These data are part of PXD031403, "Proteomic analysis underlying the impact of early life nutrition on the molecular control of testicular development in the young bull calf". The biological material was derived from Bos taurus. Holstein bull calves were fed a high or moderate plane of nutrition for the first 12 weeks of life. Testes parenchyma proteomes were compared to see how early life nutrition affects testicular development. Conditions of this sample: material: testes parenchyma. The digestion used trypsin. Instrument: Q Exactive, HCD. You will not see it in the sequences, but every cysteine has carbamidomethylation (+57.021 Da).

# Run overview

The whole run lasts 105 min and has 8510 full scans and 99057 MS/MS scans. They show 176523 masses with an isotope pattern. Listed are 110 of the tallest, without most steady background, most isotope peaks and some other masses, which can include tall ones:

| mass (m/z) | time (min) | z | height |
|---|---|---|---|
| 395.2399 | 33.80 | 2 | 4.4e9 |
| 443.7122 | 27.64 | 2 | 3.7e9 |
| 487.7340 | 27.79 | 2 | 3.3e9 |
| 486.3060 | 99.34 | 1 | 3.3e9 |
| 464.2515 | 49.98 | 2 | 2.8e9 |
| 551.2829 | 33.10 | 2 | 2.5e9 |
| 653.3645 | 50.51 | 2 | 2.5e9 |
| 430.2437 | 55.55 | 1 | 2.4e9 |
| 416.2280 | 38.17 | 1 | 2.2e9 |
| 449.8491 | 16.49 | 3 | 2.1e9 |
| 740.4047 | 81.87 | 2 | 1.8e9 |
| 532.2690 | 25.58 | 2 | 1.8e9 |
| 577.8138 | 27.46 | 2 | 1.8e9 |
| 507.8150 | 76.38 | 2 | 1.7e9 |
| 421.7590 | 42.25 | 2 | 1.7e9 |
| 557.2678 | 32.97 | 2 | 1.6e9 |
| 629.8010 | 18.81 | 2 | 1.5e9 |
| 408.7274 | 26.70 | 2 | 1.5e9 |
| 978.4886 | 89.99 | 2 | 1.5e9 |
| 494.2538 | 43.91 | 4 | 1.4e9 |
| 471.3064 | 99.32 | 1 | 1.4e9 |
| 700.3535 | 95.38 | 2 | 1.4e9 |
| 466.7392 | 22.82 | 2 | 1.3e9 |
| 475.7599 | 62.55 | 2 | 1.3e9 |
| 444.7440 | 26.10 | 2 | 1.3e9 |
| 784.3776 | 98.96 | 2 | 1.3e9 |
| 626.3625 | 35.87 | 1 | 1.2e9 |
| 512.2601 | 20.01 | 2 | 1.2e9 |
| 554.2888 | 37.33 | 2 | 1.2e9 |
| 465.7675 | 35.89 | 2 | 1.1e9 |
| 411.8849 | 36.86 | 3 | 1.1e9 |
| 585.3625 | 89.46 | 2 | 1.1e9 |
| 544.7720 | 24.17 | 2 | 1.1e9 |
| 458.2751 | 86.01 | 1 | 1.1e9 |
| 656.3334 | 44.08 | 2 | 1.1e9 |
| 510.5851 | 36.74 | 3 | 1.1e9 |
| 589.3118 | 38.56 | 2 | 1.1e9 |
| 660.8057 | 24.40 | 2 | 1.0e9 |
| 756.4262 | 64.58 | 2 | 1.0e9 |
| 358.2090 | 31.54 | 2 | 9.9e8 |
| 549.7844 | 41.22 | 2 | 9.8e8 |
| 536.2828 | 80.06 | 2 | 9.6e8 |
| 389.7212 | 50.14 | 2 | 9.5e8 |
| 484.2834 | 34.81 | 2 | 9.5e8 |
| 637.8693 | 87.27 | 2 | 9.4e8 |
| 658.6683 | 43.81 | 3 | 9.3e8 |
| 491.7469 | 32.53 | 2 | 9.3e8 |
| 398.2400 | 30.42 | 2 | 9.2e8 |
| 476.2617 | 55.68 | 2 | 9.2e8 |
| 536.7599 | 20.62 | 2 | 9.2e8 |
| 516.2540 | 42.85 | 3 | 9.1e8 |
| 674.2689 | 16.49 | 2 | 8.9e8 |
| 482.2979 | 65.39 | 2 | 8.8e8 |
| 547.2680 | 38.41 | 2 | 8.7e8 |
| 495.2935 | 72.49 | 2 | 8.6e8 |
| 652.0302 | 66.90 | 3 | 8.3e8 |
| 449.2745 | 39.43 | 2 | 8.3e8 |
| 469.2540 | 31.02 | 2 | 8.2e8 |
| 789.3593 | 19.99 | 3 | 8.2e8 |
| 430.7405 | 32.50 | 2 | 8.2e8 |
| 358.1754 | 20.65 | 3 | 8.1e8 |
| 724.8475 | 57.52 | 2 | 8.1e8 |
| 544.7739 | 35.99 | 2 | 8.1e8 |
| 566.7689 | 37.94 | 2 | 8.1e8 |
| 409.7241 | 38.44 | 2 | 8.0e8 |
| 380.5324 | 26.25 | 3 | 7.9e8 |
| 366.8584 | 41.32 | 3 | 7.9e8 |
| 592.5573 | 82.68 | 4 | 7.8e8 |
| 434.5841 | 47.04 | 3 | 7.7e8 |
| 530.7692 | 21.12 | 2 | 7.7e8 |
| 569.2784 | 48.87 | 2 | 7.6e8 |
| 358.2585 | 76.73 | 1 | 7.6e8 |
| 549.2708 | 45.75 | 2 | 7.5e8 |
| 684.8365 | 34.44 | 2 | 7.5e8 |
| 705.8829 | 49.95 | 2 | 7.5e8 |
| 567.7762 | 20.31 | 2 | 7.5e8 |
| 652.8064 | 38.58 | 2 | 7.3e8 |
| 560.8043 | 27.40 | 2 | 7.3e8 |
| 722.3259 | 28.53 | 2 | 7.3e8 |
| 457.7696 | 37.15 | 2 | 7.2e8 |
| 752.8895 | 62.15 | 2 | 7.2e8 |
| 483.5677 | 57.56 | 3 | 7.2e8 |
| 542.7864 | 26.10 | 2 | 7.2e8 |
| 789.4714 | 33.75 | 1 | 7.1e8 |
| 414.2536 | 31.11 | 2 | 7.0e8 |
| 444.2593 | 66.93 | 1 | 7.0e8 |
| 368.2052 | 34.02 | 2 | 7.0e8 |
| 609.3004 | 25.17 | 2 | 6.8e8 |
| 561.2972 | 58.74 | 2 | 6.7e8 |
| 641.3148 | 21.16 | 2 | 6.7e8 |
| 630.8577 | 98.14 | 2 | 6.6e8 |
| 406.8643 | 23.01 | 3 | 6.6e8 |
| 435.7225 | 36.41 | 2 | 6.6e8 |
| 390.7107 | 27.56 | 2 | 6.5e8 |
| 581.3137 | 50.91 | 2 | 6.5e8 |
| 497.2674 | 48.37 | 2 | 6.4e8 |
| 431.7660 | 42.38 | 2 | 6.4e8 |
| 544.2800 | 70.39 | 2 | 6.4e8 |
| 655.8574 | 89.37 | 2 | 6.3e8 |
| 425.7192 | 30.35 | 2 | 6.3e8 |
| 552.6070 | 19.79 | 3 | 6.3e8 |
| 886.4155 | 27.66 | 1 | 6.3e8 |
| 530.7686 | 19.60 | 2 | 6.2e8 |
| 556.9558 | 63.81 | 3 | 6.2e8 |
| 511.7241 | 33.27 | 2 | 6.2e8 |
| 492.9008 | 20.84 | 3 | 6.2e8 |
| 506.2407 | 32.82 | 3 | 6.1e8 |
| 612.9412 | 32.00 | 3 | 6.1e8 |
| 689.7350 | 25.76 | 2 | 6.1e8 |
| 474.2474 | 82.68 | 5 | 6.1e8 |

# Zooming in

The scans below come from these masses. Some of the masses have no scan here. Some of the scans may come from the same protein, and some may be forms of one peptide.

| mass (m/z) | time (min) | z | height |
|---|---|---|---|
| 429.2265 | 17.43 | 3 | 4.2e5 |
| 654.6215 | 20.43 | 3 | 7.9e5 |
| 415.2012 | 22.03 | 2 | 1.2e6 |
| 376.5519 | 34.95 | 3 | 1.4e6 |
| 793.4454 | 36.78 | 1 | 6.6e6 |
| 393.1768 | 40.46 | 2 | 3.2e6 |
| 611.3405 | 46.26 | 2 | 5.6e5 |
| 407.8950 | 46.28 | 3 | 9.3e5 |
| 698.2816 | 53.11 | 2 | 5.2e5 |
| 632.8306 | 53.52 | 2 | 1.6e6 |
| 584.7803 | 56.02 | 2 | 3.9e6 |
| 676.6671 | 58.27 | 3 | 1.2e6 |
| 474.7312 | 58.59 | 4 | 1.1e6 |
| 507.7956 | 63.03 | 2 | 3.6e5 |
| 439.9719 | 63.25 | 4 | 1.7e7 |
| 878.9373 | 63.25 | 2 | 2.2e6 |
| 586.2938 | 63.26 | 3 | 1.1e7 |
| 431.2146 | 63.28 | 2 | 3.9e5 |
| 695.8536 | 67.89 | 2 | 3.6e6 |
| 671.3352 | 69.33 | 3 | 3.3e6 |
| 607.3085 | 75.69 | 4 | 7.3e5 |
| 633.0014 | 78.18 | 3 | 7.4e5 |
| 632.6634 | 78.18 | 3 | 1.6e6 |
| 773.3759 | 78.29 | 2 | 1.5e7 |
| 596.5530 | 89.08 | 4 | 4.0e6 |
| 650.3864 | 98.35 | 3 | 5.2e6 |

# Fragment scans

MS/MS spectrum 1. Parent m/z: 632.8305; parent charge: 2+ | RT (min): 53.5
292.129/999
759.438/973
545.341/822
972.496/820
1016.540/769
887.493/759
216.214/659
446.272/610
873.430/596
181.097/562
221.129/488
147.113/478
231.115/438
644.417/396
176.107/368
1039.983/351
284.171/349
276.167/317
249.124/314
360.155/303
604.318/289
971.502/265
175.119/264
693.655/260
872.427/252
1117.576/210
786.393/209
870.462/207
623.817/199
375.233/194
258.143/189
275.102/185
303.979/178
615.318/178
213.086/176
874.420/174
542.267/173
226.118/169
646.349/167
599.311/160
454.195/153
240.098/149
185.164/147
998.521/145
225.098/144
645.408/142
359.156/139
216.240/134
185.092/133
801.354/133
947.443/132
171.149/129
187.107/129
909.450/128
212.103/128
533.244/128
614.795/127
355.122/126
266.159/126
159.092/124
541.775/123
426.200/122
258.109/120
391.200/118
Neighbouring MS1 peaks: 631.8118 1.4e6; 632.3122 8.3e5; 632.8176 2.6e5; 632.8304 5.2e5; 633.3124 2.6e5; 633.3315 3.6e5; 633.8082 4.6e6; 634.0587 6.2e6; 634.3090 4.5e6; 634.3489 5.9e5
Shortlist:
* FTEQDVVAVTR (prob. 99%)
Source protein: GTPase, IMAP family member 5 (GIMAP5, A0AAA9TAA6)
Peak labels: 175.119 = y1, 221.129 = a2, 231.115 = b2-H2O, 240.098 = int. EQ-H2O, 249.124 = b2, 258.109 = int. EQ, 276.167 = y2, 359.156 = int. TEQ, 360.155 = b3-H2O, 375.233 = y3, 446.272 = y4, 545.341 = y5, 644.417 = y6, 759.438 = y7, 870.462 = y8-NH3, 887.493 = y8, 998.521 = y9-H2O, 1016.540 = y9, 1117.576 = y10
Likely also present: YQVSWSLDHK, charge 2, m/z 631.81; its peaks: 147.113 = y1, 284.171 = y2, 292.129 = b2, 391.200 = b3, 599.311 = y5, 872.427 = y7, 971.502 = y8

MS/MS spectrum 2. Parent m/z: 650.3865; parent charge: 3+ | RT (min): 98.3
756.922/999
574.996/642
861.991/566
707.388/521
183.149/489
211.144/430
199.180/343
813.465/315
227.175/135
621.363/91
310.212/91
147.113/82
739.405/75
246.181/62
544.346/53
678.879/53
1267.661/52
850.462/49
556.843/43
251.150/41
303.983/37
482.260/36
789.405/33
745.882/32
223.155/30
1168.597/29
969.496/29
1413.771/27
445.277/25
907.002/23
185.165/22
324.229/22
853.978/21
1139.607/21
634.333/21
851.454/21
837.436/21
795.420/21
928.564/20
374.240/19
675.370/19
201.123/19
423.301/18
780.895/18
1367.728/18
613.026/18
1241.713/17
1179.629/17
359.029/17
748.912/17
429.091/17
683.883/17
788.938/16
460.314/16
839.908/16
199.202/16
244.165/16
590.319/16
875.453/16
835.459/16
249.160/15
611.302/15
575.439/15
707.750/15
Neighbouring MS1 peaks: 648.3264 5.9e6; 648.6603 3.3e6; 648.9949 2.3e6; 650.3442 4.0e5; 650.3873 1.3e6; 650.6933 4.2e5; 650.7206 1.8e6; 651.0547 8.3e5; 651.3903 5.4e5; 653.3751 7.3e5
Shortlist:
* LLPLVGDEALIRDVAQVK (prob. 99%)
Source protein: Glycogen phosphorylase, brain form (PYGB, Q3B7M9)
Peak labels: 147.113 = y1, 183.149 = int. LP-CO, 199.180 = a2, 211.144 = int. LP, 227.175 = b2, 246.181 = y2, 310.212 = int. PLV, 324.229 = b3, 374.240 = y3, 445.277 = y4, 482.260 = int. PLVGD, 544.346 = y5, 556.843 = y10++, 574.996 = y16+++, 611.302 = int. PLVGDE, 621.363 = y11++, 678.879 = y12++, 707.388 = y13++, 756.922 = y14++, 813.465 = y15++, 861.991 = y16++, 928.564 = y8, 1241.713 = y11, 1413.771 = y13

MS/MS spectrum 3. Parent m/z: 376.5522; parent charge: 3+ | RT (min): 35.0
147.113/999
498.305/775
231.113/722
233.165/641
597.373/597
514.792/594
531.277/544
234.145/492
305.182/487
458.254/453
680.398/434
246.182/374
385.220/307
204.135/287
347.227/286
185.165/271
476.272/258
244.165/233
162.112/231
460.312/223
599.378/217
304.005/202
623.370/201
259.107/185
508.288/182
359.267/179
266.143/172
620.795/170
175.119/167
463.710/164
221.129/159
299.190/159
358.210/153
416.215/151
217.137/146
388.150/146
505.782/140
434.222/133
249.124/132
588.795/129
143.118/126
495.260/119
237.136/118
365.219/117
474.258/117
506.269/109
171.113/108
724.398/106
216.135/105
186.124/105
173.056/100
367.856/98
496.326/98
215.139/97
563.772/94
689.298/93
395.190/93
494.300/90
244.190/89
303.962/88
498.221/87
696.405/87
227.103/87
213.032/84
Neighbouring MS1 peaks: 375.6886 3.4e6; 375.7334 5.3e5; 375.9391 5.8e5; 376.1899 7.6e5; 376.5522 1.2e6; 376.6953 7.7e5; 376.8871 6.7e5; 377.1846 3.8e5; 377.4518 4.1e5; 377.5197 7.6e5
Shortlist:
* VIRLDPETGK (prob. 99%)
Source protein: Regucalcin (RGN, Q9TTJ5)
Peak labels: 147.113 = y1, 185.165 = a2, 186.124 = y2-H2O, 204.135 = y2, 233.165 = b4-NH3++, 266.143 = y5++, 299.190 = b5++, 305.182 = y3, 385.220 = int. RLD, 416.215 = y4-H2O, 434.222 = y4, 498.305 = int. IRLD, 505.782 = y9-H2O++, 514.792 = y9++, 531.277 = y5, 597.373 = b5

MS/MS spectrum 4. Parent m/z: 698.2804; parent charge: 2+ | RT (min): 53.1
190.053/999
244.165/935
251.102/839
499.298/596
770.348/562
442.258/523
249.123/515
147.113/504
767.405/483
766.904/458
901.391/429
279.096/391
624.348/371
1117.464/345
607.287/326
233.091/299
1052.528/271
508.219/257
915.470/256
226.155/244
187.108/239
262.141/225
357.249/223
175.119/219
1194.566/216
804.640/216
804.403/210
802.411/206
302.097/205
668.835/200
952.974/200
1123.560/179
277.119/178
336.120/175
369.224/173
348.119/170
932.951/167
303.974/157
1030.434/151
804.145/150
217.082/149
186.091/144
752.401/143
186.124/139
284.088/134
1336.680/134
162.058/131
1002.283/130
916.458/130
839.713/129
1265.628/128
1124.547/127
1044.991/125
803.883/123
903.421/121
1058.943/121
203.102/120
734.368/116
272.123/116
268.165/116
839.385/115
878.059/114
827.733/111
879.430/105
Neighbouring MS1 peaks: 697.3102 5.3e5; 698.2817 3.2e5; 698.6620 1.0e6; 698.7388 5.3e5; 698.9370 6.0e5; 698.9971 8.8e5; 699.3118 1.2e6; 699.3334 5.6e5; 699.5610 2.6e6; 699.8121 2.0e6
Shortlist: no peptide assigned

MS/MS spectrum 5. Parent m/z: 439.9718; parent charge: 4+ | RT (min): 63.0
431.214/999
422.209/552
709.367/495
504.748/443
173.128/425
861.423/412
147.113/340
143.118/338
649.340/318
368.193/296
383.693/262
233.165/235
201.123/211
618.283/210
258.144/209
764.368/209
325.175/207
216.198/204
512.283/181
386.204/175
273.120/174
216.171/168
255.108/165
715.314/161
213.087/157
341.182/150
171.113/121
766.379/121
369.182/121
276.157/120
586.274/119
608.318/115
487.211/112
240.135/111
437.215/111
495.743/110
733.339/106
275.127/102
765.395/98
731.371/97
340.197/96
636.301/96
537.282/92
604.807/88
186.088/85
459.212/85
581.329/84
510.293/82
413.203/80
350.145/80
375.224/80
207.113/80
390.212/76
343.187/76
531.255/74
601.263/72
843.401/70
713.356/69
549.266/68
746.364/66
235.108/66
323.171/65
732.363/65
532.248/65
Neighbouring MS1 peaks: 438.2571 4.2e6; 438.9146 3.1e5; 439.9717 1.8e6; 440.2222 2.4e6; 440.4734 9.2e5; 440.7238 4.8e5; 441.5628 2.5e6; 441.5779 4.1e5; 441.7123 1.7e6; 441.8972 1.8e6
Shortlist:
* QGSLYSLFPDHHVEK (prob. 99%)
Source protein: Regucalcin (RGN, Q9TTJ5)
Peak labels: 147.113 = y1, 173.128 = int. SL-CO, 186.088 = b2, 201.123 = int. SL, 213.087 = int. PD, 255.108 = b3-H2O, 258.144 = y2-H2O, 273.120 = b3, 275.127 = int. HH, 276.157 = y2, 325.175 = y5++, 350.145 = int. PDH, 368.193 = b4-H2O, 375.224 = y3, 386.204 = b4, 422.209 = y7-H2O++, 431.214 = y7++, 495.743 = y8-H2O++, 504.748 = y8++, 512.283 = y4, 531.255 = b5-H2O, 549.266 = b5, 586.274 = int. PDHHV, 604.807 = y10++, 618.283 = b6-H2O, 636.301 = b6, 649.340 = y5, 715.314 = int. PDHHVE, 731.371 = b7-H2O, 732.363 = b7-NH3, 746.364 = y6-H2O, 764.368 = y6, 861.423 = y7

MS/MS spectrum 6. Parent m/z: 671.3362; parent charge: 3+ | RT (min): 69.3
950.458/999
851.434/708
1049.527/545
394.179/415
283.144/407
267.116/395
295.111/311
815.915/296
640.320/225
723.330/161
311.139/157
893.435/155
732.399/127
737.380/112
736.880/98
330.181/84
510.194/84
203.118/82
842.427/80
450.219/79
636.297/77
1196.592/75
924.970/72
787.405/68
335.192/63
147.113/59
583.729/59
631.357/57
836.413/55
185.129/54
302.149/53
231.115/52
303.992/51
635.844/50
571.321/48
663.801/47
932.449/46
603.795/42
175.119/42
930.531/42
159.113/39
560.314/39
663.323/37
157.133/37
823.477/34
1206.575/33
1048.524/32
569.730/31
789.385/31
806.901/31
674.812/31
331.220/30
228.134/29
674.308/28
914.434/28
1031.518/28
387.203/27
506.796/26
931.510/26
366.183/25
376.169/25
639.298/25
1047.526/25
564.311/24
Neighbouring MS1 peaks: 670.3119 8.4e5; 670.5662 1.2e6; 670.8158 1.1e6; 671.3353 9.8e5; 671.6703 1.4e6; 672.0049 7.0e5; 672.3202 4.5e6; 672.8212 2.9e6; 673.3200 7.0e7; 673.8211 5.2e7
Shortlist:
* YFAGTMAEETAPAVLERR (prob. 99%)
Source protein: Regucalcin (RGN, Q9TTJ5)
Peak labels: 175.119 = y1, 283.144 = a2, 311.139 = b2, 331.220 = y2, 506.796 = y9++, 571.321 = y10++, 635.844 = y11++, 736.880 = y13++, 737.380 = y13++ isotope, 787.405 = y14++, 815.915 = y15++, 823.477 = y7-NH3, 842.427 = y16-H2O++, 851.434 = y16++, 924.970 = y17++
Likely also present: M[+15.9949]FVGGLSWDTSK, charge 2, m/z 672.32; its peaks: 147.113 = y1, 295.111 = b2, 335.192 = y3, 394.179 = b3, 450.219 = y4, 636.297 = y5, 723.330 = y6, 836.413 = y7, 893.435 = y8, 950.458 = y9, 1049.527 = y10, 1196.592 = y11

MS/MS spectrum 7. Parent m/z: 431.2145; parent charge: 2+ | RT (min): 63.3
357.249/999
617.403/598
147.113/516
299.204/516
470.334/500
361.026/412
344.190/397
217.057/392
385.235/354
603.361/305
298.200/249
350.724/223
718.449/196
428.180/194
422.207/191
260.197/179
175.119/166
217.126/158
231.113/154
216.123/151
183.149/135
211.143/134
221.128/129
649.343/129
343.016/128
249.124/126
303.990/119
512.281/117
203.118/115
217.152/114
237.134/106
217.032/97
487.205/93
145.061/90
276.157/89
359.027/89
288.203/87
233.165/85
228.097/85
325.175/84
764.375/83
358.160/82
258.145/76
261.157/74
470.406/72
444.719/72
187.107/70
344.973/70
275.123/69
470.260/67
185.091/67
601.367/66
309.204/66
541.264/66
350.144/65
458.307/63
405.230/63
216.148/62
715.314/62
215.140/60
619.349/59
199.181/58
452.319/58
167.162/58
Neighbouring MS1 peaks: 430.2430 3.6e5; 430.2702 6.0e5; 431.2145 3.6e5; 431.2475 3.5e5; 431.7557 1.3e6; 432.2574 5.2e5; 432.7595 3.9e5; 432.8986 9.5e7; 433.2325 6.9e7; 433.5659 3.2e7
Relative to scan 5, this peptide measures about 895.44 Da lighter. Recurring here: scan 5's y1, y2, y4, y5, y5++ and y6.
Shortlist:
* PDHHVEK (prob. 98%)
Source protein: Regucalcin (RGN, Q9TTJ5)
Peak labels: 147.113 = y1, 185.091 = a2, 258.145 = y2-H2O, 276.157 = y2, 325.175 = y5++, 350.144 = b3, 358.160 = b6++, 422.207 = p-H2O++, 487.205 = b4, 512.281 = y4, 649.343 = y5, 715.314 = b6, 764.375 = y6

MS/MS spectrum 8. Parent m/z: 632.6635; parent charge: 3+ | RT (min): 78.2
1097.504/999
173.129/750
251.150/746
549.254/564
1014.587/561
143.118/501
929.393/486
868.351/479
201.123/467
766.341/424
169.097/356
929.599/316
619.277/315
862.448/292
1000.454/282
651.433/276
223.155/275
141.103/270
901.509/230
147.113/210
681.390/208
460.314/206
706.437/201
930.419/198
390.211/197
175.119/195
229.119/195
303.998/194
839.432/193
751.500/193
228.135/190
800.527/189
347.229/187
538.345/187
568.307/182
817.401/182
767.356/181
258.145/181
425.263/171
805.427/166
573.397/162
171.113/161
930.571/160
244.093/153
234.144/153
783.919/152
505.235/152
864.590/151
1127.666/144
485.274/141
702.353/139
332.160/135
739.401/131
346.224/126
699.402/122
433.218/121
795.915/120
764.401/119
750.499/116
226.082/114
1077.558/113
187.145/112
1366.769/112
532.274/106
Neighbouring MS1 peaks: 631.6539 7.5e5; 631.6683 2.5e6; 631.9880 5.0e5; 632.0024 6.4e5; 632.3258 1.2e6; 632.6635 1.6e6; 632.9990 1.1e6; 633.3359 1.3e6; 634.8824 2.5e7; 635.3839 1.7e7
Shortlist:
* SNHSAQDGAVENLLLLSK (prob. 90%)
Source protein: IKAROS family zinc finger 1 (IKZF1, A0AAA9SXL0)
Peak labels: 147.113 = y1, 234.144 = y2, 347.229 = y3, 460.314 = y4, 573.397 = y5, 800.527 = y7, 868.351 = b9
Likely also present: VQSAVITVPAYFNDSQR, charge 3, m/z 632.33; its peaks: 175.119 = y1, 228.135 = b2, 390.211 = y3, 485.274 = b5, 505.235 = y4, 619.277 = y5, 699.402 = b7, 1000.454 = y8, 1097.504 = y9

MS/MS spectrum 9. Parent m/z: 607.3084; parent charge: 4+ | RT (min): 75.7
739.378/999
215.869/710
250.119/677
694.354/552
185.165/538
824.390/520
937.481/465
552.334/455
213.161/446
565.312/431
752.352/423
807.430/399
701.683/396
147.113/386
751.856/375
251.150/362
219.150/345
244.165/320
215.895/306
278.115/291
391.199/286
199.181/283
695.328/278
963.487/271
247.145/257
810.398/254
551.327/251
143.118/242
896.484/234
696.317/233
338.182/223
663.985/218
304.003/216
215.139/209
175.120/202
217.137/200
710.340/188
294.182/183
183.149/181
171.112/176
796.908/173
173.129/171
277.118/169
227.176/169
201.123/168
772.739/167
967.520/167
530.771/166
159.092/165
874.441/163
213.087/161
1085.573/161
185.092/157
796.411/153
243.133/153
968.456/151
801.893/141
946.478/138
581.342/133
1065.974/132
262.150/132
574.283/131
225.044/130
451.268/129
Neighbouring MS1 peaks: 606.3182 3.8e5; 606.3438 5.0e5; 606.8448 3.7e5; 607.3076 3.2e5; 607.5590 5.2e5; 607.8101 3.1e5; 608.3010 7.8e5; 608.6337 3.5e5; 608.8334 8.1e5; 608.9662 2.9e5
Shortlist:
* IPISHFESGHDQATVIENLYR (prob. 45%)
* IPISHFESGHDQATVLENLYR (prob. 45%)
Mass alone cannot separate the I and L versions.
Source protein: Protein maelstrom homolog (MAEL, Q32KV2)
Peak labels (first sequence): 175.120 = y1, 183.149 = a2, 338.182 = y2, 451.268 = y3, 565.312 = y4, 694.354 = y5, 710.340 = b13++, 751.856 = b14-H2O++, 752.352 = b14-NH3++, 801.893 = y14++, 810.398 = b15++

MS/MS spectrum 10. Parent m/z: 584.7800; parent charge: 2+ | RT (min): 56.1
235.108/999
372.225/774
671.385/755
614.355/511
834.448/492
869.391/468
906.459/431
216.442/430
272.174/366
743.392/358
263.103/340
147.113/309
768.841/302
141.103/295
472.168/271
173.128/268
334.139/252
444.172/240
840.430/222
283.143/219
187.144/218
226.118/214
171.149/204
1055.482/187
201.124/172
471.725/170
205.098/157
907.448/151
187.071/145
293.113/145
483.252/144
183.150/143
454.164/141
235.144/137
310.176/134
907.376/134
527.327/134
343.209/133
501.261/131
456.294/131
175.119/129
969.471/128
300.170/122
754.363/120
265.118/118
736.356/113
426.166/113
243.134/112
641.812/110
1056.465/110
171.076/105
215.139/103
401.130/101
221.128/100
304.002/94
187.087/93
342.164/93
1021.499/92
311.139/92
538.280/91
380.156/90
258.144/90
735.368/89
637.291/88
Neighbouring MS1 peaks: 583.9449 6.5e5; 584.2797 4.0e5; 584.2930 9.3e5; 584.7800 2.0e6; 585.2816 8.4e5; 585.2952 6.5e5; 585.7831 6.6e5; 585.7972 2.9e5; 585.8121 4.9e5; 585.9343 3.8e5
Shortlist:
* DFYELEPQK (prob. 99%)
Source protein: a variant or close relative of Glycogen phosphorylase, brain form (PYGB, Q3B7M9)
Peak labels: 147.113 = y1, 235.108 = a2, 258.144 = y2-NH3, 263.103 = b2, 372.225 = y3, 426.166 = b3, 483.252 = y4-H2O, 614.355 = y5, 743.392 = y6, 906.459 = y7

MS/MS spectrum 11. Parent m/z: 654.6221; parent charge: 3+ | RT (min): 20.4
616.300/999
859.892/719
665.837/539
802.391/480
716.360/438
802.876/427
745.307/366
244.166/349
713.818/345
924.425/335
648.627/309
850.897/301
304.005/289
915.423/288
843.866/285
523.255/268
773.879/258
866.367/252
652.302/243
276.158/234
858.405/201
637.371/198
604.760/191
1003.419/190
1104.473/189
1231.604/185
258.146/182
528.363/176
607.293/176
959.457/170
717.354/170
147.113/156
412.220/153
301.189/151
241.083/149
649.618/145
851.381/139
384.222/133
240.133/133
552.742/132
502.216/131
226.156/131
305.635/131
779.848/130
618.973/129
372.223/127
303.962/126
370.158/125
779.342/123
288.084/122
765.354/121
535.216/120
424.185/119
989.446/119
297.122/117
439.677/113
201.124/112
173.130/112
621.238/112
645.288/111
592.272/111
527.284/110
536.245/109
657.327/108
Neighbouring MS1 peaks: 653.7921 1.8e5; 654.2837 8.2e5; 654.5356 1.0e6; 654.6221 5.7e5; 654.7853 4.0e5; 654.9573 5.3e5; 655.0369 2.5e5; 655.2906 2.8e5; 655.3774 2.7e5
Shortlist:
* REESNEITHSQDMEEK (prob. 99%)
Source protein: Arginyl-tRNA--protein transferase 1 (ATE1, A0AAA9SIF0)
Peak labels: 147.113 = y1, 258.146 = y2-H2O, 276.158 = y2, 502.216 = y8++, 536.245 = y4, 552.742 = y9++, 592.272 = b10++, 648.627 = p-H2O+++, 713.818 = b12++, 745.307 = b6, 779.342 = b13++, 779.848 = b13++ isotope, 843.866 = b14++, 858.405 = b7, 866.367 = y7, 959.457 = b8, 1003.419 = y8, 1104.473 = y9

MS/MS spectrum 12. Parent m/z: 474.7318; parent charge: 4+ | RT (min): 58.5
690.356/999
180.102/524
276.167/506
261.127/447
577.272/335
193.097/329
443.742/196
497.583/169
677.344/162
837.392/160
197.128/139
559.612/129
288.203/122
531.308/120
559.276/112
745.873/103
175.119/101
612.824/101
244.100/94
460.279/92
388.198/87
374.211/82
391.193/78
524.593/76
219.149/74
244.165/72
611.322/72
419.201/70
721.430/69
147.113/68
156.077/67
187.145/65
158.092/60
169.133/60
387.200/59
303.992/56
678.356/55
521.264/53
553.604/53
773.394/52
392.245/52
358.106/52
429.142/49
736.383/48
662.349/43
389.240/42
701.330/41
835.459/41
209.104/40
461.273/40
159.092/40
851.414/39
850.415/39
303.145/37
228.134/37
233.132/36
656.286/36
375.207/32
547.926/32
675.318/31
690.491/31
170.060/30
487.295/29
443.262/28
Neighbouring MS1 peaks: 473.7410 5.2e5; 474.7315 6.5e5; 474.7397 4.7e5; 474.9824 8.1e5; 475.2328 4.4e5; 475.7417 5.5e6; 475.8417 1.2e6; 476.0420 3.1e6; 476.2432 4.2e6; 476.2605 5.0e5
Shortlist:
* GYNAHEYYDRLPELR (prob. 99%)
Source protein: Glycogen phosphorylase, brain form (PYGB, Q3B7M9)
Peak labels: 158.092 = y1-NH3, 175.119 = y1, 193.097 = a2, 288.203 = y2, 392.245 = y6++, 497.583 = y11+++, 521.264 = y12+++, 559.276 = y13+++, 559.612 = y13+++ isotope, 612.824 = y9++, 677.344 = y10++, 745.873 = y11++

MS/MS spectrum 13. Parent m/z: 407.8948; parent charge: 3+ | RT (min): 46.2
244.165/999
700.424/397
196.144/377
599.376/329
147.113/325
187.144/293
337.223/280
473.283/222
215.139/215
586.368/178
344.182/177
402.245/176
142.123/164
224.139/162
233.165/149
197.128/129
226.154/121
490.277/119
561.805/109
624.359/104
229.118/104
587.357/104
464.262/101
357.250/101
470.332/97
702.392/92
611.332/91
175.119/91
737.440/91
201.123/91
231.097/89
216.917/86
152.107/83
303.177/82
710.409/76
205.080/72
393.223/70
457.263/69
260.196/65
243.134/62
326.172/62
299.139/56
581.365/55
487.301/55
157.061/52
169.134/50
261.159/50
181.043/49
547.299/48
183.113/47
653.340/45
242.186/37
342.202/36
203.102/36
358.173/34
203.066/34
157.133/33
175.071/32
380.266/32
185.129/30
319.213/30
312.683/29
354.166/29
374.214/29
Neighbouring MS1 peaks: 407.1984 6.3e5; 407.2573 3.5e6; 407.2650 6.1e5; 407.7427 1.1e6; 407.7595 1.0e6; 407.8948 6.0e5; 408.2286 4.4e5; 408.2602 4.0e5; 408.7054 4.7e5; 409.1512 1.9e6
Shortlist:
* VGDNVLHLAQR (prob. 90%)
Source protein: Ferredoxin-2, mitochondrial (FDX2, Q05B51)
Peak labels: 175.119 = y1, 303.177 = y2, 312.683 = y5++, 374.214 = y3, 487.301 = y4, 561.805 = y10++, 624.359 = y5, 737.440 = y6
Likely also present: LTEIIPK, charge 2, m/z 407.26; its peaks: 147.113 = y1, 215.139 = b2, 244.165 = y2, 344.182 = b3, 357.250 = y3, 457.263 = b4, 470.332 = y4, 599.376 = y5, 700.424 = y6

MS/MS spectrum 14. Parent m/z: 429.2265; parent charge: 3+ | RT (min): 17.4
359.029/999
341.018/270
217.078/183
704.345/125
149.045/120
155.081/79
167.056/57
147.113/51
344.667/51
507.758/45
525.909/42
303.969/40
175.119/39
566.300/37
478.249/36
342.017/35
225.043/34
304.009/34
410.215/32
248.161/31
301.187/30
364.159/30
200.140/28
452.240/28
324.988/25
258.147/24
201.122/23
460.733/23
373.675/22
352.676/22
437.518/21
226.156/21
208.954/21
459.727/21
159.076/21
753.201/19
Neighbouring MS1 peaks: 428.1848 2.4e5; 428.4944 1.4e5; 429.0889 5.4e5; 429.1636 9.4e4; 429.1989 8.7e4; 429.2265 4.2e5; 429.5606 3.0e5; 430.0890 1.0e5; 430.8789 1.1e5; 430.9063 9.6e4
Shortlist:
* GPVEAKPETETK (prob. 99%)
Source protein: Neural cell adhesion molecule 1 (NCAM1, P31836)
Peak labels: 147.113 = y1, 155.081 = b2, 226.156 = a3, 248.161 = y2, 352.676 = y6++, 410.215 = y11+++, 452.240 = y8++, 478.249 = y4, 507.758 = y9-H2O++, 566.300 = y10++, 704.345 = y6

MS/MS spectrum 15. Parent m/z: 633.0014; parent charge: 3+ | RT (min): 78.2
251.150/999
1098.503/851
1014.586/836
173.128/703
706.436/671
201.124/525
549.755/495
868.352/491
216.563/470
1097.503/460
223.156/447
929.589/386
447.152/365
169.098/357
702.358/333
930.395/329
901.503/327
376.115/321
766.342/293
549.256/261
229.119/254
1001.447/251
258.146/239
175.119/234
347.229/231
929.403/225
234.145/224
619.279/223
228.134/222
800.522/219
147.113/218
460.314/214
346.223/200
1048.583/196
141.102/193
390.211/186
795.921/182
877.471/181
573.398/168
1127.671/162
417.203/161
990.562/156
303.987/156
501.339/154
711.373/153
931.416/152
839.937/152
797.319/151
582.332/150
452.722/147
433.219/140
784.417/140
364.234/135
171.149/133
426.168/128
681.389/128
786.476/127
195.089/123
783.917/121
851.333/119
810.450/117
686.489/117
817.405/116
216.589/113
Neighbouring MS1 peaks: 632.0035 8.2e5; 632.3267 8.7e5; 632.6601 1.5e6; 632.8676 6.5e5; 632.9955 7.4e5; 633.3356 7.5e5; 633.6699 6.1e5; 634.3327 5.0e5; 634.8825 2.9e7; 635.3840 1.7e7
Shortlist:
* SNHSAQDGAVENLLLLSK via the M+1 peak (prob. 90%)
Source protein: IKAROS family zinc finger 1 (IKZF1, A0AAA9SXL0)
Peak labels: 147.113 = y1, 234.145 = y2, 347.229 = y3, 460.314 = y4, 573.398 = y5, 686.489 = y6, 797.319 = b8, 800.522 = y7, 851.333 = b9-NH3, 868.352 = b9

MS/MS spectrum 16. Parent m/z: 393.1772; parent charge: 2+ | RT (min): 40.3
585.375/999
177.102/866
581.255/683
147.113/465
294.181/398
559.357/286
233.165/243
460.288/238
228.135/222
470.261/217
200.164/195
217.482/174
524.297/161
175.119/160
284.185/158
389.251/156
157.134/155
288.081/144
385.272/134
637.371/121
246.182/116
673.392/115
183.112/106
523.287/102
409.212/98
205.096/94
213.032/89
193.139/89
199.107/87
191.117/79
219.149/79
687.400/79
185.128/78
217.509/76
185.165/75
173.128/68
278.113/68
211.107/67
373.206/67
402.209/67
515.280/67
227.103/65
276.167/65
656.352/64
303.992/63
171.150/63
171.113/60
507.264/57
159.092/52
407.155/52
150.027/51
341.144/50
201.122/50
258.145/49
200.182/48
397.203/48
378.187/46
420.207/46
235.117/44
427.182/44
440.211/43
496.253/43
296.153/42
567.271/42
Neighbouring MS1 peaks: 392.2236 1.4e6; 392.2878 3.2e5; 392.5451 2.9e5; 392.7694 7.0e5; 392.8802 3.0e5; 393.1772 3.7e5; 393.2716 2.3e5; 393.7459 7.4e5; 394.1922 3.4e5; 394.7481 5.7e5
Shortlist:
* GFGDDFK (prob. 85%)
Source protein: Beta-hexosaminidase subunit alpha (HEXA, Q0V8R6)
Peak labels: 147.113 = y1, 177.102 = a2, 205.096 = b2, 288.081 = int. GDD, 294.181 = y2, 409.212 = y3, 581.255 = y5

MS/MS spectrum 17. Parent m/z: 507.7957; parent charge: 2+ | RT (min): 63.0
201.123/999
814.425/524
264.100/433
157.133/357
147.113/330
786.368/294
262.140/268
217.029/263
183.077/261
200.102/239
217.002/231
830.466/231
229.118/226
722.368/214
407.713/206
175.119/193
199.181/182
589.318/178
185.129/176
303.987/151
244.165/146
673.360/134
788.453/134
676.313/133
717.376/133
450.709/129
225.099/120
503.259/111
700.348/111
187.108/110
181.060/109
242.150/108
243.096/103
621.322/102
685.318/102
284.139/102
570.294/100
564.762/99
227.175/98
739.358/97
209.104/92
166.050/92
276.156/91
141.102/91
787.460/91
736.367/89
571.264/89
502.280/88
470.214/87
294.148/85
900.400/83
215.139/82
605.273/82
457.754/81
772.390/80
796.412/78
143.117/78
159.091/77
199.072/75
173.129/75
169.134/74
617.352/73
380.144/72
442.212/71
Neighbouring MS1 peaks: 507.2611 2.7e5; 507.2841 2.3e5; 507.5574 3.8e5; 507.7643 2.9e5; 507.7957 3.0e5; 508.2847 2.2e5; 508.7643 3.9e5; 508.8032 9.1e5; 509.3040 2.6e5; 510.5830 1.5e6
Shortlist:
* ALLQALEEK (prob. 98%)
Source protein: Vacuolar protein sorting 13 homolog D (VPS13D, A0ABI0NRI1)
Peak labels: 147.113 = y1, 157.133 = a2, 185.129 = b2, 276.156 = y2, 589.318 = y5, 700.348 = y6-NH3, 717.376 = y6, 830.466 = y7

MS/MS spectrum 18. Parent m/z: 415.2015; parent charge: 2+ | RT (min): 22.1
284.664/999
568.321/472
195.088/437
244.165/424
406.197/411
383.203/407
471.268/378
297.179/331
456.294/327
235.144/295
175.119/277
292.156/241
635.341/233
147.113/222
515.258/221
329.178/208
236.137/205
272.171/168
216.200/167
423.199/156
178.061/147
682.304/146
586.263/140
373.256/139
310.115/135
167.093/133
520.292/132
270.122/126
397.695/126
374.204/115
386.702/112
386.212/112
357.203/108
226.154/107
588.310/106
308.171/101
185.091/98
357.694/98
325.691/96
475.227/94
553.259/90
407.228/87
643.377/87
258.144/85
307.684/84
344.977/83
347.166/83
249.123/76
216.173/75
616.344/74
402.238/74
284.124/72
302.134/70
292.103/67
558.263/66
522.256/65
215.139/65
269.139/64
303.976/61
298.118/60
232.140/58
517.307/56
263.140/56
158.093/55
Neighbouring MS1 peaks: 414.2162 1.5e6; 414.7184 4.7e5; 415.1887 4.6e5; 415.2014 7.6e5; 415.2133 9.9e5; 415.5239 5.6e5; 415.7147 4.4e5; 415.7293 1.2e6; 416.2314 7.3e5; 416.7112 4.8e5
Shortlist:
* DGHM[+15.9949]VVR (prob. 85%)
Source protein: Neural cell adhesion molecule 1 (NCAM1, P31836)
Peak labels: 158.093 = y1-NH3, 175.119 = y1, 292.103 = b3-H2O, 297.179 = y5-CH4SO++, 310.115 = b3, 329.178 = y5++, 373.256 = y3, 383.203 = p-CH4SO++, 406.197 = p-H2O++, 456.294 = y4-CH4SO, 520.292 = y4

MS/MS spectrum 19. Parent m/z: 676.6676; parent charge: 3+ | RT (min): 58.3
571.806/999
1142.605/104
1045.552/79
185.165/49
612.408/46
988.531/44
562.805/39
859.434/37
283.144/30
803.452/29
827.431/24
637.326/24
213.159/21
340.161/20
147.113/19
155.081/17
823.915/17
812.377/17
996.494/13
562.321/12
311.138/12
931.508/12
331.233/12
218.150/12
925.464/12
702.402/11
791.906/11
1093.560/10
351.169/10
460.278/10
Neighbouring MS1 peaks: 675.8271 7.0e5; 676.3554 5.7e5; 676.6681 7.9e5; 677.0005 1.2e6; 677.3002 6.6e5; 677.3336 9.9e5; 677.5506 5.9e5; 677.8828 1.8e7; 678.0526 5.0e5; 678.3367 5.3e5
Relative to scan 6, this peptide measures about 15.99 Da heavier. Shared peaks include that scan's b2. Moved by the same mass, divided by the ion's charge: scan 6's y15++ to 823.915, y16++ to 859.434.
Shortlist:
* YFAGTM[+15.9949]AEETAPAVLERR (prob. 60%)
Source protein: Regucalcin (RGN, Q9TTJ5), if the peptide is right
Peak labels: 283.144 = a2, 311.138 = b2, 562.321 = y10-H2O++, 562.805 = y10-NH3++, 823.915 = y15++, 827.431 = y16-CH4SO++, 859.434 = y16++

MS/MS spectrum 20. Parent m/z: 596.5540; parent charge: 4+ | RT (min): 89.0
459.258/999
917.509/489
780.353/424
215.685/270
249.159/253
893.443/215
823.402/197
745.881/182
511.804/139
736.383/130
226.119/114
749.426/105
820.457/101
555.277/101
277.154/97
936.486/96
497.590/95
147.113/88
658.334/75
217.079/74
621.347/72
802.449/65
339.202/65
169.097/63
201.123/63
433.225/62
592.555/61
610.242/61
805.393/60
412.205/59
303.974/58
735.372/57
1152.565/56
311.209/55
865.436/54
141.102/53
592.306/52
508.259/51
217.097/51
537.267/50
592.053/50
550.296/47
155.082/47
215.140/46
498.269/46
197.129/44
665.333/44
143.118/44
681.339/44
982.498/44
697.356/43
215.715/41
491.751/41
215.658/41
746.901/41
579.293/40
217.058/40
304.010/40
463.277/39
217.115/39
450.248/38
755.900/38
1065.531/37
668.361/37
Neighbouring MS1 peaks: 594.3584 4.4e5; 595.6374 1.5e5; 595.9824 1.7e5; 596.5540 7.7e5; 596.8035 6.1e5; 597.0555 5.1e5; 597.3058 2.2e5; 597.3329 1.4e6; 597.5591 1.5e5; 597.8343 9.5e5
Shortlist:
* EHDVRVSLQMASVQYVHTQR (prob. 60%)
Source protein: Vacuolar protein sorting 13 homolog D (VPS13D, A0ABI0NRI1), if the peptide is right
Peak labels: 412.205 = b7++, 550.296 = y9-H2O++, 592.053 = p-H2O++++, 592.306 = p-NH3++++, 592.555 = p-NH3++++ isotope, 736.383 = b6, 805.393 = b7-H2O, 823.402 = b7, 865.436 = y15-NH3++, 936.486 = b8

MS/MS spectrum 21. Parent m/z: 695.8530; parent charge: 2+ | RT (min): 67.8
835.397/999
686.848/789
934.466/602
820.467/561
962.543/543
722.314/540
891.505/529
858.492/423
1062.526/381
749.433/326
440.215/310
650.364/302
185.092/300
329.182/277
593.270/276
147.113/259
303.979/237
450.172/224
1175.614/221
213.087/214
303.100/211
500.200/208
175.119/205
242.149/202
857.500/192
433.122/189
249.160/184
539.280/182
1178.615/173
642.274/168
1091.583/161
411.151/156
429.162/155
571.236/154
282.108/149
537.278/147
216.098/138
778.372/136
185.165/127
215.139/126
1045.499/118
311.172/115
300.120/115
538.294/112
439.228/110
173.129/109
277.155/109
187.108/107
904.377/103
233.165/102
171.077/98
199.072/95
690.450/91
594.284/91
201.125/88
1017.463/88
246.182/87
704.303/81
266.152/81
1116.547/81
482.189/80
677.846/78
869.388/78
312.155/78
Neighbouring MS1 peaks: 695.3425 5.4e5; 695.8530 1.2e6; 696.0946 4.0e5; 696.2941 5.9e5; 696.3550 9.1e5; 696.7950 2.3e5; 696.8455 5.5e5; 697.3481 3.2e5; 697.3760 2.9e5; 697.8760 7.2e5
Shortlist:
* DPSEAAAVLQYAR (prob. 99%)
Source protein: Arginyl-tRNA--protein transferase 1 (ATE1, A0AAA9SIF0)
Peak labels: 175.119 = y1, 185.092 = a2, 213.087 = b2, 242.149 = int. AAV, 282.108 = b3-H2O, 300.120 = b3, 411.151 = b4-H2O, 429.162 = b4, 482.189 = b5-H2O, 500.200 = b5, 537.278 = y4, 571.236 = b6, 642.274 = b7, 650.364 = y5, 686.848 = p-H2O++, 749.433 = y6, 820.467 = y7, 891.505 = y8, 962.543 = y9, 1091.583 = y10, 1178.615 = y11

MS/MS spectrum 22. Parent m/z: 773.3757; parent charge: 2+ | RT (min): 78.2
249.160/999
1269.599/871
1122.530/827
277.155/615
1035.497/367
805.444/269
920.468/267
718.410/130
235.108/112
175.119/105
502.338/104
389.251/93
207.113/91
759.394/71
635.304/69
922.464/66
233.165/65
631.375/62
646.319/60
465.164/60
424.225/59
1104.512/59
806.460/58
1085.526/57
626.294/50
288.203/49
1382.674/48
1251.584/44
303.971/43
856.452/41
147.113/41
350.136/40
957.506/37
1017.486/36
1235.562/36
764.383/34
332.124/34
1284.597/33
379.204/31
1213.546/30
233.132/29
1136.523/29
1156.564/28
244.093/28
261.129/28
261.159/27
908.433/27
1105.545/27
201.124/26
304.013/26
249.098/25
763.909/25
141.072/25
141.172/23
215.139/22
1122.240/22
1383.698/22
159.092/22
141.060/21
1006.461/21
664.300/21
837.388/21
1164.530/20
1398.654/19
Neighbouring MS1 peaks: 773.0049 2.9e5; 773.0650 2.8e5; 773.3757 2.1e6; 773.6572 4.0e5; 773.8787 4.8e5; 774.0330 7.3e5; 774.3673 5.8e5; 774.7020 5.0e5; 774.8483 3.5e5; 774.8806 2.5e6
Shortlist:
* YLFSDDSSELTIR (prob. 99%)
Source protein: Neural cell adhesion molecule 1 (NCAM1, P31836)
Peak labels: 175.119 = y1, 207.113 = int. FS-CO, 215.139 = int. LT, 233.165 = int. LF-CO, 235.108 = int. FS, 249.160 = a2, 261.159 = int. LF, 277.155 = b2, 288.203 = y2, 332.124 = int. FSD-H2O, 350.136 = int. FSD, 389.251 = y3, 424.225 = b3, 465.164 = int. FSDD, 502.338 = y4, 631.375 = y5, 635.304 = y11++, 718.410 = y6, 805.444 = y7, 920.468 = y8, 1017.486 = y9-H2O, 1035.497 = y9, 1104.512 = y10-H2O, 1122.530 = y10, 1251.584 = y11-H2O, 1269.599 = y11, 1382.674 = y12
Likely also present: SREYQLNDSAAYYLNDLER, charge 3, m/z 774.03; its peaks: 646.319 = y5, 922.464 = y7, 1006.461 = b8, 1085.526 = y8, 1156.564 = y9, 1164.530 = b10, 1235.562 = b11

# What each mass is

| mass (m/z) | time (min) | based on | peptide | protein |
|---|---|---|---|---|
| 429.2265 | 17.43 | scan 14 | GPVEAKPETETK | NCAM1 |
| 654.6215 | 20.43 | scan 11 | REESNEITHSQDMEEK | ATE1 |
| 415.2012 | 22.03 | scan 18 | DGHM[+15.9949]VVR | NCAM1 |
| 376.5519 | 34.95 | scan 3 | VIRLDPETGK | RGN |
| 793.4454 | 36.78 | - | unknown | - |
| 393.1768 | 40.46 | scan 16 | GFGDDFK | HEXA |
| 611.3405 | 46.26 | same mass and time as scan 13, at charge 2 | VGDNVLHLAQR | FDX2 |
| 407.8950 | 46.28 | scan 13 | VGDNVLHLAQR | FDX2 |
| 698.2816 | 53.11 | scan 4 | unknown | - |
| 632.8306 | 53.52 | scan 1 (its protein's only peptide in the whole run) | FTEQDVVAVTR | GIMAP5 (rests on one peptide) |
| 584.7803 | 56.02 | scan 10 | DFYELEPQK | a variant or close relative of PYGB |
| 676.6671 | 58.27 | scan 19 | YFAGTM[+15.9949]AEETAPAVLERR (uncertain) | RGN, if the peptide is right |
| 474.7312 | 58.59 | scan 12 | GYNAHEYYDRLPELR | PYGB |
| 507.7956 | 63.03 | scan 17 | ALLQALEEK | VPS13D |
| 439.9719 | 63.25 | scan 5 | QGSLYSLFPDHHVEK | RGN |
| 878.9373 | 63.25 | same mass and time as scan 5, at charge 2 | QGSLYSLFPDHHVEK | RGN |
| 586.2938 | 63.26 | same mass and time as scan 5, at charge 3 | QGSLYSLFPDHHVEK | RGN |
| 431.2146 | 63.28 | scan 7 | PDHHVEK | RGN |
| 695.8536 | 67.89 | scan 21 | DPSEAAAVLQYAR | ATE1 |
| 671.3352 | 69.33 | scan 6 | YFAGTMAEETAPAVLERR | RGN |
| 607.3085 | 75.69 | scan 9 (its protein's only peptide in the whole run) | IPISHFESGHDQATVIENLYR (I or L uncertain) | MAEL (rests on one peptide) |
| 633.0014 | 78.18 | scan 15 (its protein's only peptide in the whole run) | SNHSAQDGAVENLLLLSK via the M+1 peak | IKZF1 (rests on one peptide) |
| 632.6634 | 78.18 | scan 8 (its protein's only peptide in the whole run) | SNHSAQDGAVENLLLLSK | IKZF1 (rests on one peptide) |
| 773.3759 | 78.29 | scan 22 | YLFSDDSSELTIR | NCAM1 |
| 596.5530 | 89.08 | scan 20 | EHDVRVSLQMASVQYVHTQR (uncertain) | VPS13D, if the peptide is right |
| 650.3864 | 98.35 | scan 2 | LLPLVGDEALIRDVAQVK | PYGB |

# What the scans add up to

- Scans 2, 10 and 12: 3 peptides of Glycogen phosphorylase, brain form (PYGB, Q3B7M9) or of its close relatives.
- Scans 3, 5, 6 and 7: 4 peptides of Regucalcin (RGN, Q9TTJ5). These scans cover residues 113-145 and 224-233 of its 299 residues. Scan 19 may belong here too.
- Scans 11 and 21: 2 peptides of Arginyl-tRNA--protein transferase 1 (ATE1, A0AAA9SIF0). These scans cover residues 161-176 and 534-546 of its 561 residues.
- Scans 14, 18 and 22: 3 peptides of Neural cell adhesion molecule 1 (NCAM1, P31836). These scans cover residues 262-274, 365-371 and 819-830 of its 853 residues.